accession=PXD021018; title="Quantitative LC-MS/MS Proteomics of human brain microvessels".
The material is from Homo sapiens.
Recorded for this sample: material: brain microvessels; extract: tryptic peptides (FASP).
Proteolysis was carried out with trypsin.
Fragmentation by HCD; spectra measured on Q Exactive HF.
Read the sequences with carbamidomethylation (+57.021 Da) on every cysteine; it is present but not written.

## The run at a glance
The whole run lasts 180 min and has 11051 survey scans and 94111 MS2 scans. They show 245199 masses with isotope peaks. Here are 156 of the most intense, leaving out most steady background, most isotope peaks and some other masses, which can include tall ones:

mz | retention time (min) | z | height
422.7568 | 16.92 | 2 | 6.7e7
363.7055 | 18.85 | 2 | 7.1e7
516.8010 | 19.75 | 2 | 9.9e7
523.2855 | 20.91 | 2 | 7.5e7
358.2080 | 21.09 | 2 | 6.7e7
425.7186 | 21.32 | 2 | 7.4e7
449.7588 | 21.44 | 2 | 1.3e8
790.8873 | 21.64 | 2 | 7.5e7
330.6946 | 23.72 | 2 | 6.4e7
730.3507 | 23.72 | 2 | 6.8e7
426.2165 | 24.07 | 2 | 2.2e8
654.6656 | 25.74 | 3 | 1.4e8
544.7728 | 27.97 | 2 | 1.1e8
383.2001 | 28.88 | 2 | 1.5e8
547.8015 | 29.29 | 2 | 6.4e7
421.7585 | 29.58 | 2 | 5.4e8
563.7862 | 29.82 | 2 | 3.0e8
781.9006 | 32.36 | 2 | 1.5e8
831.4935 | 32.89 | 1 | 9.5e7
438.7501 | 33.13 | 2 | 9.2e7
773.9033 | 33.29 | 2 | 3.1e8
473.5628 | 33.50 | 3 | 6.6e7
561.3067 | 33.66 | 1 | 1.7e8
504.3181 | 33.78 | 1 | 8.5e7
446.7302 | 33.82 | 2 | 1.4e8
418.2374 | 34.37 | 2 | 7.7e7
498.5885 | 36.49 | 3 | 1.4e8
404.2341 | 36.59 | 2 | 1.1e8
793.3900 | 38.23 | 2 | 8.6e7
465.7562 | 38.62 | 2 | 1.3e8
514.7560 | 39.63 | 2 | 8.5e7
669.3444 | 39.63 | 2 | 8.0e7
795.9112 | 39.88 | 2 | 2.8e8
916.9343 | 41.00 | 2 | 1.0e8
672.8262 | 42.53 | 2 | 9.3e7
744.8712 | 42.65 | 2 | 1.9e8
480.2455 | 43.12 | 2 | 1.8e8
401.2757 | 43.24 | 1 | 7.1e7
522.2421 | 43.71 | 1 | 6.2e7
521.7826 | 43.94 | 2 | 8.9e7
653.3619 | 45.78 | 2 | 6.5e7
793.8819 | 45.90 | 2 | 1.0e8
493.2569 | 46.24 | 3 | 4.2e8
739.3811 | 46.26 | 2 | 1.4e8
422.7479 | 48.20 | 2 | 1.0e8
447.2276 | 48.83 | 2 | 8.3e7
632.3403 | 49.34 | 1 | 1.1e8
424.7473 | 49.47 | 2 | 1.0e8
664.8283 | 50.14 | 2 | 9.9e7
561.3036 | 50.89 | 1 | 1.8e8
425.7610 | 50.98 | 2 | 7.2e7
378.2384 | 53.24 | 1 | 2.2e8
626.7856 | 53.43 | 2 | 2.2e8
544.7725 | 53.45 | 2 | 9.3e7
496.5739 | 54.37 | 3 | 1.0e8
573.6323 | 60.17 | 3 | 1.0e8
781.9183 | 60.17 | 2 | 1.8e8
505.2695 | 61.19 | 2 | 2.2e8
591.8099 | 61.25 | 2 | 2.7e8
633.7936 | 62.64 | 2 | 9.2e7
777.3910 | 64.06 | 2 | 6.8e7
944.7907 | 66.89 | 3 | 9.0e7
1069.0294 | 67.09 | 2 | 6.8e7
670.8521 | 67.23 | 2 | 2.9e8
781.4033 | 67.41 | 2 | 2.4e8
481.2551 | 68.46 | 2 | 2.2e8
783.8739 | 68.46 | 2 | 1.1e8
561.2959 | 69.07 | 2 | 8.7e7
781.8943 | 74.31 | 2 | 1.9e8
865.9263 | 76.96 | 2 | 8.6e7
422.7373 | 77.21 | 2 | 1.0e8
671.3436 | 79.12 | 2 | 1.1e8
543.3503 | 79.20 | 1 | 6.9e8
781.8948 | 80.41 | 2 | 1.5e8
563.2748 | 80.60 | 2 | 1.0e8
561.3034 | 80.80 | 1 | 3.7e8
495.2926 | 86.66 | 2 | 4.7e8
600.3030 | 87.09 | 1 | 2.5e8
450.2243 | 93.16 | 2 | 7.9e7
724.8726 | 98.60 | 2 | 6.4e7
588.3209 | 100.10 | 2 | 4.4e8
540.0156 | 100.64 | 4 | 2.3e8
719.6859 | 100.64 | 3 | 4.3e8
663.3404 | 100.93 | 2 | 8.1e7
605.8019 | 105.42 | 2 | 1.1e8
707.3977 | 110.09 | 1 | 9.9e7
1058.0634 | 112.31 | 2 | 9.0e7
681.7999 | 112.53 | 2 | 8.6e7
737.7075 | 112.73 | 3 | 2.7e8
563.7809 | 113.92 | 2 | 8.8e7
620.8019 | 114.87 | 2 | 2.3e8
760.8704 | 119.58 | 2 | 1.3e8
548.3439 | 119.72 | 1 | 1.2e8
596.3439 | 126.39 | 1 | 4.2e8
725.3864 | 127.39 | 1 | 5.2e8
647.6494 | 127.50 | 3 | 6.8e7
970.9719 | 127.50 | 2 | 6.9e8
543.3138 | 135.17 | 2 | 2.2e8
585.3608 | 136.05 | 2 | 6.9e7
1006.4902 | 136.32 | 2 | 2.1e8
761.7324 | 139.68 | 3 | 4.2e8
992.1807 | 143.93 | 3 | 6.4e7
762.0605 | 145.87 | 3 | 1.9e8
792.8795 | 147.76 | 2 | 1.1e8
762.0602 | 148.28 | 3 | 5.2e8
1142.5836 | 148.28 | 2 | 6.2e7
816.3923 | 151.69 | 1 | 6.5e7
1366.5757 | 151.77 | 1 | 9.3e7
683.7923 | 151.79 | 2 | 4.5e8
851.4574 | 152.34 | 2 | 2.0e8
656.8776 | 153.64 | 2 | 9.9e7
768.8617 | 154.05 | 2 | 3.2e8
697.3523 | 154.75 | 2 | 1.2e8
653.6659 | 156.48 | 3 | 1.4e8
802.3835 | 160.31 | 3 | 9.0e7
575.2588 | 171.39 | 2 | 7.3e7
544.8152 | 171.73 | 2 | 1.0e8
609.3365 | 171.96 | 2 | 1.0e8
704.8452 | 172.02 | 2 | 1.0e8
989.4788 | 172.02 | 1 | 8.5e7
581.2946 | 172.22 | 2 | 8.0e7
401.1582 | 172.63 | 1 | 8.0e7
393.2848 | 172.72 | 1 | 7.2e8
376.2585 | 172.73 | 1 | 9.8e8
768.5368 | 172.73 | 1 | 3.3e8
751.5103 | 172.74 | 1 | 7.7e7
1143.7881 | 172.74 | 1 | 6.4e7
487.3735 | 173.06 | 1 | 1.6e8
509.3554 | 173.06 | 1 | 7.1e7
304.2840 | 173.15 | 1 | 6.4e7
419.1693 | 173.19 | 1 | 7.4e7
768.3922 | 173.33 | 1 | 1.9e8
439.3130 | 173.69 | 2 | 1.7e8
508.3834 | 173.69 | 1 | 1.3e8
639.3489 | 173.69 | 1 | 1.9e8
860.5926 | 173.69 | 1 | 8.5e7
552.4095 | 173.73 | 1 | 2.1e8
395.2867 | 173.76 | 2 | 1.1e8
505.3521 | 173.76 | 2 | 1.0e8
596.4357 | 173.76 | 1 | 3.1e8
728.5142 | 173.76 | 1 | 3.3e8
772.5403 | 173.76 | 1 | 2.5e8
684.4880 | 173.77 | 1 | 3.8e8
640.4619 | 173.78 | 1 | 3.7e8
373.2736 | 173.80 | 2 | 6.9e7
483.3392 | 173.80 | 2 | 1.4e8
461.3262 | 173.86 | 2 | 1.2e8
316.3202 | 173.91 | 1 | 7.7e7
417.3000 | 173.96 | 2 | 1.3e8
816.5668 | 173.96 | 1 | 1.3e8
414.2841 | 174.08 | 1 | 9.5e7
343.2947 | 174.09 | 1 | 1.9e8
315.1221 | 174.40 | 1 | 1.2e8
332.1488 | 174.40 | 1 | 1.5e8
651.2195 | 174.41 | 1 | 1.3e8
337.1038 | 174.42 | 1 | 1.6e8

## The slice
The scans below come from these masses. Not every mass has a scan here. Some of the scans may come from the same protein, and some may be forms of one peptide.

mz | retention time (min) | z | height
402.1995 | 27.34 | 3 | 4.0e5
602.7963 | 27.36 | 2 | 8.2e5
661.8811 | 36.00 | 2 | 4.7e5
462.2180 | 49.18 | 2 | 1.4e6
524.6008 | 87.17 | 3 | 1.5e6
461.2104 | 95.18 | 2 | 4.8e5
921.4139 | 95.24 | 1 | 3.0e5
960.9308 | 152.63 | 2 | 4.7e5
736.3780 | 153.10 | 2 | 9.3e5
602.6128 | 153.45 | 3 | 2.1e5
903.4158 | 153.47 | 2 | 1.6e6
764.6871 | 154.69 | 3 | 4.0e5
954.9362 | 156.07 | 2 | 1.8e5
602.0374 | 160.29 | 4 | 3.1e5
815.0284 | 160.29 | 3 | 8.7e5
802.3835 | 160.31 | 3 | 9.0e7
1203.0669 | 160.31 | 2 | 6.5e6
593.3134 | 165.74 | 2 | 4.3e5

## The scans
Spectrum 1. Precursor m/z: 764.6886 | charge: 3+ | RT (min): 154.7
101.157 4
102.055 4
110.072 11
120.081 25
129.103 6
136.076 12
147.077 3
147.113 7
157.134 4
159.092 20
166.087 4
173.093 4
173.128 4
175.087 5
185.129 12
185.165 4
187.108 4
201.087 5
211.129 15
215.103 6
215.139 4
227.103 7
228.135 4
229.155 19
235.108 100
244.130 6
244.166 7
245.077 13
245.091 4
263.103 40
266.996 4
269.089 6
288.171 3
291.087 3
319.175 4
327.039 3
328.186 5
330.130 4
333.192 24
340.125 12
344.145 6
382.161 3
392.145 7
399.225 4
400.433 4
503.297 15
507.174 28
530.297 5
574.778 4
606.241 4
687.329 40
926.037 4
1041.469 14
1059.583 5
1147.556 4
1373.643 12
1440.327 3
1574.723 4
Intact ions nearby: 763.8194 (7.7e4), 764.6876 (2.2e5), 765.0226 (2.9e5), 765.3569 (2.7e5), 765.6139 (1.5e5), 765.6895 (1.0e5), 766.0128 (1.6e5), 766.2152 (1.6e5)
Proposed sequence: DFEDVIAEPEGTHSFDGIWK
Match confidence: 0.90
Source protein: Caveolin-1 (CAV1, Q03135)
Assigned peaks: 102.055 [imm. E]; 110.072 [imm. H]; 120.081 [imm. F]; 129.103 [y1-H2O]; 147.113 [y1]; 157.134 [int. IA-CO]; 159.092 [imm. W]; 173.093 [int. AE-CO]; 185.129 [int. IA]; 187.108 [int. DV-CO]; 201.087 [int. AE]; 215.103 [int. DV]; 227.103 [int. EP]; 235.108 [a2]; 245.077 [int. ED]; 245.091 [b2-H2O]; 263.103 [b2]; 328.186 [int. DVI]; 333.192 [y2]; 344.145 [int. EDV]; 392.145 [b3]; 399.225 [int. DVIA]; 503.297 [y4]; 507.174 [b4]; 606.241 [b5]; 687.329 [y12++]; 1147.556 [y10]; 1373.643 [y12]

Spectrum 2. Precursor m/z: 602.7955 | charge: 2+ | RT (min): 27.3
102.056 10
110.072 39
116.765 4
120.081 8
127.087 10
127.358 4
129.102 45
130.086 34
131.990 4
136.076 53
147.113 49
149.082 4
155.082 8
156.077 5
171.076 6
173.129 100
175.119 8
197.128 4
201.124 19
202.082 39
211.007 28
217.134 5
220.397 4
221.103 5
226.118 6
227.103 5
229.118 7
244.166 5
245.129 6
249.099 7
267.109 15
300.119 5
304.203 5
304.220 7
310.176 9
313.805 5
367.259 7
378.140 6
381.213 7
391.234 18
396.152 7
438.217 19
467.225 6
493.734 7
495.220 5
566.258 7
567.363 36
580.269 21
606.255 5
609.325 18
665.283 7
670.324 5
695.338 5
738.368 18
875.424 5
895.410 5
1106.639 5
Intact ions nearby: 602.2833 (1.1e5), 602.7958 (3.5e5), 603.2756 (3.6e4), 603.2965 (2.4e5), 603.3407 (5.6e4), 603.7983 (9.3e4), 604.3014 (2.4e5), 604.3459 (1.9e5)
Proposed sequence: SIEHEVEAYK
Match confidence: 0.99
Source protein: Dynamin-3 (DNM3, Q9UQ16)
Assigned peaks: 102.056 [imm. E]; 110.072 [imm. H]; 129.102 [y1-H2O]; 130.086 [y1-NH3]; 136.076 [imm. Y]; 147.113 [y1]; 173.129 [a2]; 201.124 [b2]; 229.118 [int. EV]; 249.099 [int. EH-H2O]; 267.109 [int. EH]; 310.176 [y2]; 378.140 [int. EHE-H2O]; 381.213 [y3]; 396.152 [int. EHE]; 438.217 [y7++]; 467.225 [b4]; 493.734 [y8-H2O++]; 495.220 [int. EHEV]; 609.325 [y5]; 695.338 [b6]; 738.368 [y6]; 875.424 [y7]; 895.410 [b8]

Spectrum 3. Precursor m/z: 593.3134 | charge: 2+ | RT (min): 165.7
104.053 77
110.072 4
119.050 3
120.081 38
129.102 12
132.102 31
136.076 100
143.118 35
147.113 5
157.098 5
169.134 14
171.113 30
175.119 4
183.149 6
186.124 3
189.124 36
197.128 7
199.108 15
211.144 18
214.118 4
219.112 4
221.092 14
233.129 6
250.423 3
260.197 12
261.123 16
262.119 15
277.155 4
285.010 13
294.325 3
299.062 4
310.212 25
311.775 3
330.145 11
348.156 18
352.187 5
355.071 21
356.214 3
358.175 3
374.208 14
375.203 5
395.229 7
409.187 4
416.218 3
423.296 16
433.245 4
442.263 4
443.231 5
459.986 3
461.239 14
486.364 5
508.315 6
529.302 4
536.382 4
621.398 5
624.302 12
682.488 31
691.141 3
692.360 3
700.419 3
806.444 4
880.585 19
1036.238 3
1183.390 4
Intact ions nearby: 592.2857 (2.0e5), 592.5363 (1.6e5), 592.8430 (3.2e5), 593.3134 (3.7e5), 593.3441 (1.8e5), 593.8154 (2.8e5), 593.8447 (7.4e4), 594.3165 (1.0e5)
Proposed sequence: SPYLYPLYGL
Match confidence: 0.99
Source protein: Rab GDP dissociation inhibitor alpha (GDI1, P31150) (or a close relative)
Assigned peaks: 132.102 [y1]; 136.076 [imm. Y]; 157.098 [a2]; 171.113 [y2-H2O]; 189.124 [y2]; 330.145 [b3-H2O]; 348.156 [b3]; 352.187 [y3]; 374.208 [int. PYL]; 433.245 [a4]; 443.231 [b4-H2O]; 461.239 [b4]; 624.302 [b5]

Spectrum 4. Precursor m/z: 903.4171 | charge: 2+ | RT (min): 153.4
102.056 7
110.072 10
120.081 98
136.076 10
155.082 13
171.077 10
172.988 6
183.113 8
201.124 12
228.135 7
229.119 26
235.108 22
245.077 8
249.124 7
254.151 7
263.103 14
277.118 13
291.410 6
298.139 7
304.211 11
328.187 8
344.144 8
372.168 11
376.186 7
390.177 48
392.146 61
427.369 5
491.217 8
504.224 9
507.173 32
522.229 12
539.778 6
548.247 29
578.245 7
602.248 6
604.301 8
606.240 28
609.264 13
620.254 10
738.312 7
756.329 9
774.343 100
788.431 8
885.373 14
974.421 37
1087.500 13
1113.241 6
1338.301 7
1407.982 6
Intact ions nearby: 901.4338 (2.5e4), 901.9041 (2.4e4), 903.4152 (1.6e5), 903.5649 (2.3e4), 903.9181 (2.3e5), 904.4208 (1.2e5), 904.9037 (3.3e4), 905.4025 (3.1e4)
Proposed sequence: IDFEDVIAEPEGTHSF
Match confidence: 0.99
Source protein: Caveolin-1 (CAV1, Q03135)
Assigned peaks: 102.056 [imm. E]; 110.072 [imm. H]; 120.081 [imm. F]; 201.124 [a2]; 229.119 [b2]; 235.108 [y2-H2O]; 245.077 [int. ED]; 249.124 [int. FE-CO]; 263.103 [int. DF]; 277.118 [int. FE]; 298.139 [int. AEP]; 328.187 [int. DVI]; 344.144 [int. EDV]; 372.168 [y3-H2O]; 376.186 [b3]; 390.177 [y3]; 392.146 [int. DFE]; 491.217 [y4]; 507.173 [int. DFED]; 522.229 [int. PEGTH]; 548.247 [y5]; 602.248 [b5-H2O]; 609.264 [int. PEGTHS]; 620.254 [b5]; 756.329 [y7-H2O]; 774.343 [y7]; 885.373 [y8-H2O]; 974.421 [y9]; 1087.500 [y10]

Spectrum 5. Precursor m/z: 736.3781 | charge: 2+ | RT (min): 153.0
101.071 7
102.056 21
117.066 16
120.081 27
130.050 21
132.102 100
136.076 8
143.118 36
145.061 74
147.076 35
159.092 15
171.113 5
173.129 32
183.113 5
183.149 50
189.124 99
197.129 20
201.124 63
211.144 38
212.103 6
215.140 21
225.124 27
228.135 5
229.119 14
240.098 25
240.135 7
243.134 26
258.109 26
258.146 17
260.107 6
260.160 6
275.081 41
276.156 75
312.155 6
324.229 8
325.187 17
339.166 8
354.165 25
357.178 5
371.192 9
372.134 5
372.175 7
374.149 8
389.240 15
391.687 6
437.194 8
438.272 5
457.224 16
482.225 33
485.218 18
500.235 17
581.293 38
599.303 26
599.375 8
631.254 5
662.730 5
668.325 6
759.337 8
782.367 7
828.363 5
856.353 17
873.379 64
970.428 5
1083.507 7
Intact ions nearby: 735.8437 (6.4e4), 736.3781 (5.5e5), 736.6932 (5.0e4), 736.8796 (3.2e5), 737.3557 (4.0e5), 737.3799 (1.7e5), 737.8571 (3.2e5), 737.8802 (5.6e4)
Proposed sequence: ELEQVCNPIISGL
Match confidence: 0.99
Source protein: Heat shock 70 kDa protein 1A (HSPA1A, P0DMV8)
Assigned peaks: 101.071 [imm. Q]; 102.056 [a1]; 117.066 [int. SG-CO]; 132.102 [y1]; 145.061 [int. SG]; 171.113 [y2-H2O]; 173.129 [int. IS-CO]; 183.113 [int. IS-H2O]; 183.149 [int. PI-CO]; 189.124 [y2]; 201.124 [int. IS]; 211.144 [int. PI]; 212.103 [int. NP]; 215.140 [a2]; 225.124 [b2-H2O]; 228.135 [int. QV]; 240.098 [int. EQ-H2O]; 243.134 [b2]; 258.109 [int. EQ]; 258.146 [y3-H2O]; 260.107 [int. VC]; 275.081 [int. CN]; 276.156 [y3]; 324.229 [int. PII]; 325.187 [int. NPI]; 339.166 [int. EQV-H2O]; 354.165 [b3-H2O]; 357.178 [int. EQV]; 371.192 [int. LEQ]; 372.134 [int. CNP]; 372.175 [b3]; 374.149 [int. VCN]; 389.240 [y4]; 438.272 [int. NPII]; 482.225 [b4-H2O]; 485.218 [int. CNPI]; 500.235 [b4]; 581.293 [b5-H2O]; 599.303 [b5]; 599.375 [y6]; 759.337 [b6]; 856.353 [b7-NH3]; 873.379 [b7]; 970.428 [b8]; 1083.507 [b9]

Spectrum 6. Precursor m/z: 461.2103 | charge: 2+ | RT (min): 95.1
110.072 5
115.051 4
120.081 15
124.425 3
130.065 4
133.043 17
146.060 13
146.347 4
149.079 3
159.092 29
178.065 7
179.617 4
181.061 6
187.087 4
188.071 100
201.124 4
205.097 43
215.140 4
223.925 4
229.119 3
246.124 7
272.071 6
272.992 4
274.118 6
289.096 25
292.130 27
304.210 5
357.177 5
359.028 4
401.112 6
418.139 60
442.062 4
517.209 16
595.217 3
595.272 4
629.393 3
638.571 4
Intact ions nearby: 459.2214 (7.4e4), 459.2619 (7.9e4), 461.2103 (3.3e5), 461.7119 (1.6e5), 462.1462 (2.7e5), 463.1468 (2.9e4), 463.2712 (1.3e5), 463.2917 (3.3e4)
Proposed sequence: CQEVISW
Match confidence: 0.99
Source protein: Heat shock 70 kDa protein 1A (HSPA1A, P0DMV8)
Assigned peaks: 133.043 [a1]; 159.092 [imm. W]; 187.087 [y1-H2O]; 201.124 [int. IS]; 205.097 [y1]; 229.119 [int. EV]; 272.071 [b2-NH3]; 274.118 [y2-H2O]; 289.096 [b2]; 292.130 [y2]; 357.177 [int. QEV]; 401.112 [b3-NH3]; 418.139 [b3]; 517.209 [b4]

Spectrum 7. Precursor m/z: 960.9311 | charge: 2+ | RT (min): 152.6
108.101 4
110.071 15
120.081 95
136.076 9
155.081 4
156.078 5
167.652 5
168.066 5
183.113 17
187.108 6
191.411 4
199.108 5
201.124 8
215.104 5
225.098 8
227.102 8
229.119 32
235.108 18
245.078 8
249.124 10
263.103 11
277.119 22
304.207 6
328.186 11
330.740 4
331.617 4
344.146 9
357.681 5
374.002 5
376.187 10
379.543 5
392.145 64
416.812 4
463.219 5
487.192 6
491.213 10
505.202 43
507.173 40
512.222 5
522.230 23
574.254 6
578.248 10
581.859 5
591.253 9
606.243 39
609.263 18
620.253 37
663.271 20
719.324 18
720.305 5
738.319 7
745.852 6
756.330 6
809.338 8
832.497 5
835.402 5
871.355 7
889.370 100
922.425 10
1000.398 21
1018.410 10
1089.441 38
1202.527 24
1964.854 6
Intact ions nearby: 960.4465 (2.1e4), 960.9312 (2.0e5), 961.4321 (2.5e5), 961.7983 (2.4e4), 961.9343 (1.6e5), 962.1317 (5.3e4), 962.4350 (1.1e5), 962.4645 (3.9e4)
Compared with scan 4, the neutral mass is about 115.03 Da heavier. Recurring here: scan 4's b2, b3 and b5. Moved by the same mass: that scan's y3 to 505.202 (y4 here), y4 to 606.243 (y5 here), y5 to 663.271 (y6 here), y7 to 889.370 (y8 here), y9 to 1089.441 (y10 here).
Proposed sequence: IDFEDVIAEPEGTHSFD
Match confidence: 0.99
Source protein: Caveolin-1 (CAV1, Q03135)
Assigned peaks: 110.071 [imm. H]; 120.081 [imm. F]; 187.108 [int. DV-CO]; 199.108 [int. EP-CO]; 201.124 [a2]; 215.104 [int. DV]; 225.098 [int. HS]; 227.102 [int. EP]; 229.119 [b2]; 235.108 [int. SF]; 245.078 [int. ED]; 249.124 [int. FE-CO]; 263.103 [y2-H2O]; 277.119 [int. FE]; 328.186 [int. DVI]; 344.146 [int. EDV]; 376.187 [b3]; 392.145 [int. DFE]; 487.192 [y4-H2O]; 491.213 [int. FEDV]; 505.202 [y4]; 507.173 [int. DFED]; 522.230 [int. PEGTH]; 606.243 [y5]; 609.263 [int. PEGTHS]; 620.253 [b5]; 663.271 [y6]; 719.324 [b6]; 871.355 [y8-H2O]; 889.370 [y8]; 1000.398 [y9-H2O]; 1018.410 [y9]; 1089.441 [y10]; 1202.527 [y11]

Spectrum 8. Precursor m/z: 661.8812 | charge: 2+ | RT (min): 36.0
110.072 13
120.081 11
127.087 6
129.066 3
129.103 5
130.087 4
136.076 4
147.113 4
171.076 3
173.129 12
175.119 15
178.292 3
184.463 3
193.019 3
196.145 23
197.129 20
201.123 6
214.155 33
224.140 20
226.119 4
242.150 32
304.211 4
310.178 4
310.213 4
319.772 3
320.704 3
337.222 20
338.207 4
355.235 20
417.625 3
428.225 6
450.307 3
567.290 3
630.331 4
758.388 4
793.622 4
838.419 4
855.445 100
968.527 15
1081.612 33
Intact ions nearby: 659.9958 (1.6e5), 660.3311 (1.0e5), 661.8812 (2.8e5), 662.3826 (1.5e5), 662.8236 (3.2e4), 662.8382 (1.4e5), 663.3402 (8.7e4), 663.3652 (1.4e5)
Proposed sequence: QIIIPQNQVNR
Match confidence: 0.99
Source protein: Rab GDP dissociation inhibitor alpha (GDI1, P31150) (or a close relative)
Assigned peaks: 175.119 [y1]; 214.155 [a2]; 224.140 [b2-H2O]; 226.119 [int. PQ]; 242.150 [b2]; 337.222 [b3-H2O]; 338.207 [b3-NH3]; 355.235 [b3]; 428.225 [y7++]; 450.307 [b4-H2O]; 567.290 [int. PQNQV]; 630.331 [y5]; 758.388 [y6]; 838.419 [y7-NH3]; 855.445 [y7]; 968.527 [y8]; 1081.612 [y9]

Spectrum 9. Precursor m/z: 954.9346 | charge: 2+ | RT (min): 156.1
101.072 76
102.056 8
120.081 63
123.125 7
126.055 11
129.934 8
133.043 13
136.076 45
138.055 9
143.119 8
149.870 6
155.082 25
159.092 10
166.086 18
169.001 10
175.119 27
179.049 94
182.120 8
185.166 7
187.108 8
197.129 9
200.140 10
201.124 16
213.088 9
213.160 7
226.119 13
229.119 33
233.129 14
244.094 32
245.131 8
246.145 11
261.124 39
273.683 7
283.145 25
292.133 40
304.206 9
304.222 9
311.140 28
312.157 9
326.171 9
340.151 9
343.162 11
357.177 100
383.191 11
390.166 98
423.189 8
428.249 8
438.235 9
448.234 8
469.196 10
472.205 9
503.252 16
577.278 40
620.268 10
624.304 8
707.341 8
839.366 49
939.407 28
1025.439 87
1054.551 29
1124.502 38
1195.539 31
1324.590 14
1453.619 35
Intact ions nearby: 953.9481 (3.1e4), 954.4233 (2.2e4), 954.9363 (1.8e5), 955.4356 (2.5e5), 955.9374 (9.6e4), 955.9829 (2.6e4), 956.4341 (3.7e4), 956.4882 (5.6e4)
Proposed sequence: LDQVEEAVADFDECIR
Match confidence: 0.99
Source protein: Mitochondrial import receptor subunit TOM70 (TOMM70, O94826)
Assigned peaks: 101.072 [imm. Q]; 102.056 [imm. E]; 120.081 [imm. F]; 133.043 [imm. C(cam)]; 175.119 [y1]; 201.124 [a2]; 229.119 [b2]; 340.151 [b3-NH3]; 343.162 [int. DQV]; 357.177 [b3]; 438.235 [b4-H2O]; 448.234 [y3]; 472.205 [int. DQVE]; 577.278 [y4]; 839.366 [y6]; 1025.439 [y8]; 1124.502 [y9]; 1195.539 [y10]; 1324.590 [y11]; 1453.619 [y12]

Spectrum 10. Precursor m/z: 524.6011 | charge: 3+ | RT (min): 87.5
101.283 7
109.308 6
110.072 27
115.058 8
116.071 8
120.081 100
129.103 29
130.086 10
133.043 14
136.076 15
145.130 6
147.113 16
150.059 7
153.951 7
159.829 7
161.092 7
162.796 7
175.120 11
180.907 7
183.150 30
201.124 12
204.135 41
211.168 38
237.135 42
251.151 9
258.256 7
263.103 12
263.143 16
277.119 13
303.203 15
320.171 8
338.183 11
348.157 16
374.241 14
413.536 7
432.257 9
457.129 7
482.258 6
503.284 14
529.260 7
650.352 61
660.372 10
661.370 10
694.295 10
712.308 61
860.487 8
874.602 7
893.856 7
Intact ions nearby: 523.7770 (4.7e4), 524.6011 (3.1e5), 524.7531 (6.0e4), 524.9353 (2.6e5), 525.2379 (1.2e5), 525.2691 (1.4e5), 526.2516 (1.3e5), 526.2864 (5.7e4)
Proposed sequence: VHTVCDPLFEAVGK
Match confidence: 0.99
Source protein: Caveolin-1 (CAV1, Q03135)
Assigned peaks: 110.072 [imm. H]; 120.081 [imm. F]; 129.103 [y1-H2O]; 130.086 [y1-NH3]; 133.043 [imm. C(cam)]; 147.113 [y1]; 201.124 [int. TV]; 204.135 [y2]; 237.135 [b2]; 277.119 [int. FE]; 303.203 [y3]; 320.171 [b3-H2O]; 338.183 [b3]; 348.157 [int. FEA]; 374.241 [y4]; 503.284 [y5]; 650.352 [y6]; 694.295 [b6-H2O]; 712.308 [b6]; 860.487 [y8]

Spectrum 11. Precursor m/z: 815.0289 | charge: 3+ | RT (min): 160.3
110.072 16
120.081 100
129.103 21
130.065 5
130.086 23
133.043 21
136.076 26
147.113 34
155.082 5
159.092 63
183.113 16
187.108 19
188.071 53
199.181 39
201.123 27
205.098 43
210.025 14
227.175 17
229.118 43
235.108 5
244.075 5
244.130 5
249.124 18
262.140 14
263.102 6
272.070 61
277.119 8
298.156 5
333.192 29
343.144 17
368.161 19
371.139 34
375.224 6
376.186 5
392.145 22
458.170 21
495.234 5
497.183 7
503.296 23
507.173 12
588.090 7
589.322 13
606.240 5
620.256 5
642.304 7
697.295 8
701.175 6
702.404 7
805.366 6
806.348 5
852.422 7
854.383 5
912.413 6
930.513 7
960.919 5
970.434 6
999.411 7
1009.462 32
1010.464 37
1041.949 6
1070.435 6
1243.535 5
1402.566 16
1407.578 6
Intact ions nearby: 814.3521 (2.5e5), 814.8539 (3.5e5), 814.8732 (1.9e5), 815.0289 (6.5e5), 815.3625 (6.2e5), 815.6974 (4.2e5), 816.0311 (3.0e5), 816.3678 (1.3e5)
Proposed sequence: IDFEDVIAEPEGTHSFDGIWK plus a calcium ion in place of two protons (+37.947 Da), site not determined
Match confidence: 0.40
Competing matches: something unlisted (prob. 0.60)
Source protein: Caveolin-1 (CAV1, Q03135), if the peptide is right
Assigned peaks: 110.072 [imm. H]; 120.081 [imm. F]; 129.103 [y1-H2O]; 130.086 [y1-NH3]; 147.113 [y1]; 159.092 [imm. W]; 201.123 [a2]; 229.118 [b2]; 333.192 [y2]; 376.186 [b3]; 392.145 [int. DFE]; 503.296 [y4]; 507.173 [int. DFED]; 620.256 [b5]; 697.295 [y12-H2O++]; 806.348 [y14++]; 852.422 [y7]; 854.383 [y15-NH3++]; 912.413 [y16++]; 960.919 [y17-H2O++]; 999.411 [b18++]

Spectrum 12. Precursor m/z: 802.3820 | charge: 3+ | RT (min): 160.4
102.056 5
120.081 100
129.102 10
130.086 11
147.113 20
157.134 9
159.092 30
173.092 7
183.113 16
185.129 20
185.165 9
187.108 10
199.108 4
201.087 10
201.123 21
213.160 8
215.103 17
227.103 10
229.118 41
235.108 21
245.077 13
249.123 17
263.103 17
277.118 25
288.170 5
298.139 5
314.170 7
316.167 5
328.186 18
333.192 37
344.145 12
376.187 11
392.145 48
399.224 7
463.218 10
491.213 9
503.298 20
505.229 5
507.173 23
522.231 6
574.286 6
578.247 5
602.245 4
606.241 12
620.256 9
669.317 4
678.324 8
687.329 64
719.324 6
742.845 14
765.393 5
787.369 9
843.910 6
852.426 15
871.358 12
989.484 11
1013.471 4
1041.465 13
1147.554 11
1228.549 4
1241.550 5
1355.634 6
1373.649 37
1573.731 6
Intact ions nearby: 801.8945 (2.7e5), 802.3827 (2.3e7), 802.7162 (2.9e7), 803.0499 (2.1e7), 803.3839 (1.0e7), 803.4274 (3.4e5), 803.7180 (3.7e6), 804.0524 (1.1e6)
Relative to scan 1, the neutral mass is about 113.08 Da heavier. Recurring here: scan 1's y1, y2, y4, y10, y12 and y12++. Moved by the same mass: that scan's b2 to 376.187 (b3 here), b3 to 505.229 (b4 here), b4 to 620.256 (b5 here), b5 to 719.324 (b6 here).
Proposed sequence: IDFEDVIAEPEGTHSFDGIWK
Match confidence: 0.99
Source protein: Caveolin-1 (CAV1, Q03135)
Assigned peaks: 102.056 [imm. E]; 120.081 [imm. F]; 129.102 [y1-H2O]; 130.086 [y1-NH3]; 147.113 [y1]; 157.134 [int. IA-CO]; 159.092 [imm. W]; 173.092 [int. AE-CO]; 185.129 [int. IA]; 185.165 [int. VI-CO]; 187.108 [int. DV-CO]; 199.108 [int. EP-CO]; 201.087 [int. AE]; 201.123 [a2]; 213.160 [int. VI]; 215.103 [int. DV]; 227.103 [int. EP]; 229.118 [b2]; 235.108 [int. SF]; 245.077 [int. ED]; 249.123 [int. FE-CO]; 263.103 [int. DF]; 277.118 [int. FE]; 298.139 [int. AEP]; 314.170 [int. IAE]; 316.167 [y2-NH3]; 328.186 [int. DVI]; 333.192 [y2]; 344.145 [int. EDV]; 376.187 [b3]; 392.145 [int. DFE]; 399.224 [int. DVIA]; 491.213 [int. FEDV]; 503.298 [y4]; 505.229 [b4]; 507.173 [int. DFED]; 522.231 [int. PEGTH]; 574.286 [y10++]; 602.245 [b5-H2O]; 620.256 [b5]; 678.324 [y12-H2O++]; 687.329 [y12++]; 719.324 [b6]; 742.845 [y13-H2O++]; 765.393 [y6]; 787.369 [y14++]; 843.910 [y15++]; 852.426 [y7]; 989.484 [y8]; 1147.554 [y10]; 1355.634 [y12-H2O]; 1373.649 [y12]; 1573.731 [y14]

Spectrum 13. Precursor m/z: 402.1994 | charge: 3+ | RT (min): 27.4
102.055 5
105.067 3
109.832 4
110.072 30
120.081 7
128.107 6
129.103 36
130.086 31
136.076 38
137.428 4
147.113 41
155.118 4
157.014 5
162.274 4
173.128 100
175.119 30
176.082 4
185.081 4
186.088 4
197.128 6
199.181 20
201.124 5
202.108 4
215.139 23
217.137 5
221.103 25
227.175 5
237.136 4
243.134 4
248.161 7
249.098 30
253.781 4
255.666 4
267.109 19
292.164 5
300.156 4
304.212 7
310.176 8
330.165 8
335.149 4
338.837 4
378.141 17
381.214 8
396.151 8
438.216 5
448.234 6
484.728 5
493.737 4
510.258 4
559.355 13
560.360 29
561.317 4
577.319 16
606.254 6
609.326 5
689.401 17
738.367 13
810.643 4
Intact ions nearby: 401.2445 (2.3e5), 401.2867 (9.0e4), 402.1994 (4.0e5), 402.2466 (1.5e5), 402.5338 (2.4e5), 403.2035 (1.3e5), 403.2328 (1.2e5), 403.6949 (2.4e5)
The same neutral mass as scan 2, at another charge and at about the same time. Shared peaks include scan 2's b2, y1, y2, y3, y5, y6 and y7++.
Proposed sequence: SIEHEVEAYK
Match confidence: 0.99
Source protein: Dynamin-3 (DNM3, Q9UQ16)
Assigned peaks: 102.055 [imm. E]; 110.072 [imm. H]; 129.103 [y1-H2O]; 130.086 [y1-NH3]; 136.076 [imm. Y]; 147.113 [y1]; 173.128 [a2]; 201.124 [b2]; 215.139 [int. IE-CO]; 243.134 [int. IE]; 249.098 [int. EH-H2O]; 267.109 [int. EH]; 292.164 [y2-H2O]; 300.156 [int. VEA]; 310.176 [y2]; 330.165 [b3]; 378.141 [int. EHE-H2O]; 381.214 [y3]; 396.151 [int. EHE]; 438.216 [y7++]; 493.737 [y8-H2O++]; 510.258 [y4]; 609.326 [y5]; 738.367 [y6]

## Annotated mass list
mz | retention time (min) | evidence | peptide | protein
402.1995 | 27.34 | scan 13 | SIEHEVEAYK | DNM3
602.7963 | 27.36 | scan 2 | SIEHEVEAYK | DNM3
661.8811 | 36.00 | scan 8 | QIIIPQNQVNR | GDI1 (or a close relative)
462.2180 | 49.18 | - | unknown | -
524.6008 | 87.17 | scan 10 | VHTVCDPLFEAVGK | CAV1
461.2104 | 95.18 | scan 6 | CQEVISW | HSPA1A
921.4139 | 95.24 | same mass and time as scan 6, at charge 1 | CQEVISW | HSPA1A
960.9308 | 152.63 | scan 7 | IDFEDVIAEPEGTHSFD | CAV1
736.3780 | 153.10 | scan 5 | ELEQVCNPIISGL | HSPA1A
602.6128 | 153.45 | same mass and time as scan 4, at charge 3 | IDFEDVIAEPEGTHSF | CAV1
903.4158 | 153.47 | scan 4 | IDFEDVIAEPEGTHSF | CAV1
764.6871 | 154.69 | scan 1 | DFEDVIAEPEGTHSFDGIWK | CAV1
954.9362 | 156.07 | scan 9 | LDQVEEAVADFDECIR | TOMM70
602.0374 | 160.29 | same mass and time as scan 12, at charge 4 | IDFEDVIAEPEGTHSFDGIWK | CAV1
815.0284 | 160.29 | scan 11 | IDFEDVIAEPEGTHSFDGIWK, carrying a calcium ion in place of two protons (+37.947 Da) at an undetermined site (only a guess) | CAV1, if the peptide is right
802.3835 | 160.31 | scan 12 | IDFEDVIAEPEGTHSFDGIWK | CAV1
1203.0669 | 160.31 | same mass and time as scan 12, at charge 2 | IDFEDVIAEPEGTHSFDGIWK | CAV1
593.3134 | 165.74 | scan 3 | SPYLYPLYGL | GDI1 (or a close relative)

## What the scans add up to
- Scans 1, 4, 7, 10 and 12: 5 peptides of Caveolin-1 (CAV1, Q03135). These scans cover residues 66-86 and 152-165 of its 178 residues. Scan 11 may belong here too.
- Scans 3 and 8: 2 peptides of Rab GDP dissociation inhibitor alpha (GDI1, P31150). These scans cover residues 222-231 and 318-328 of its 447 residues. Each could also come from a close relative.
- Scans 5 and 6: 2 peptides of Heat shock 70 kDa protein 1A (HSPA1A, P0DMV8). These scans cover residues 574-580 and 598-610 of its 641 residues.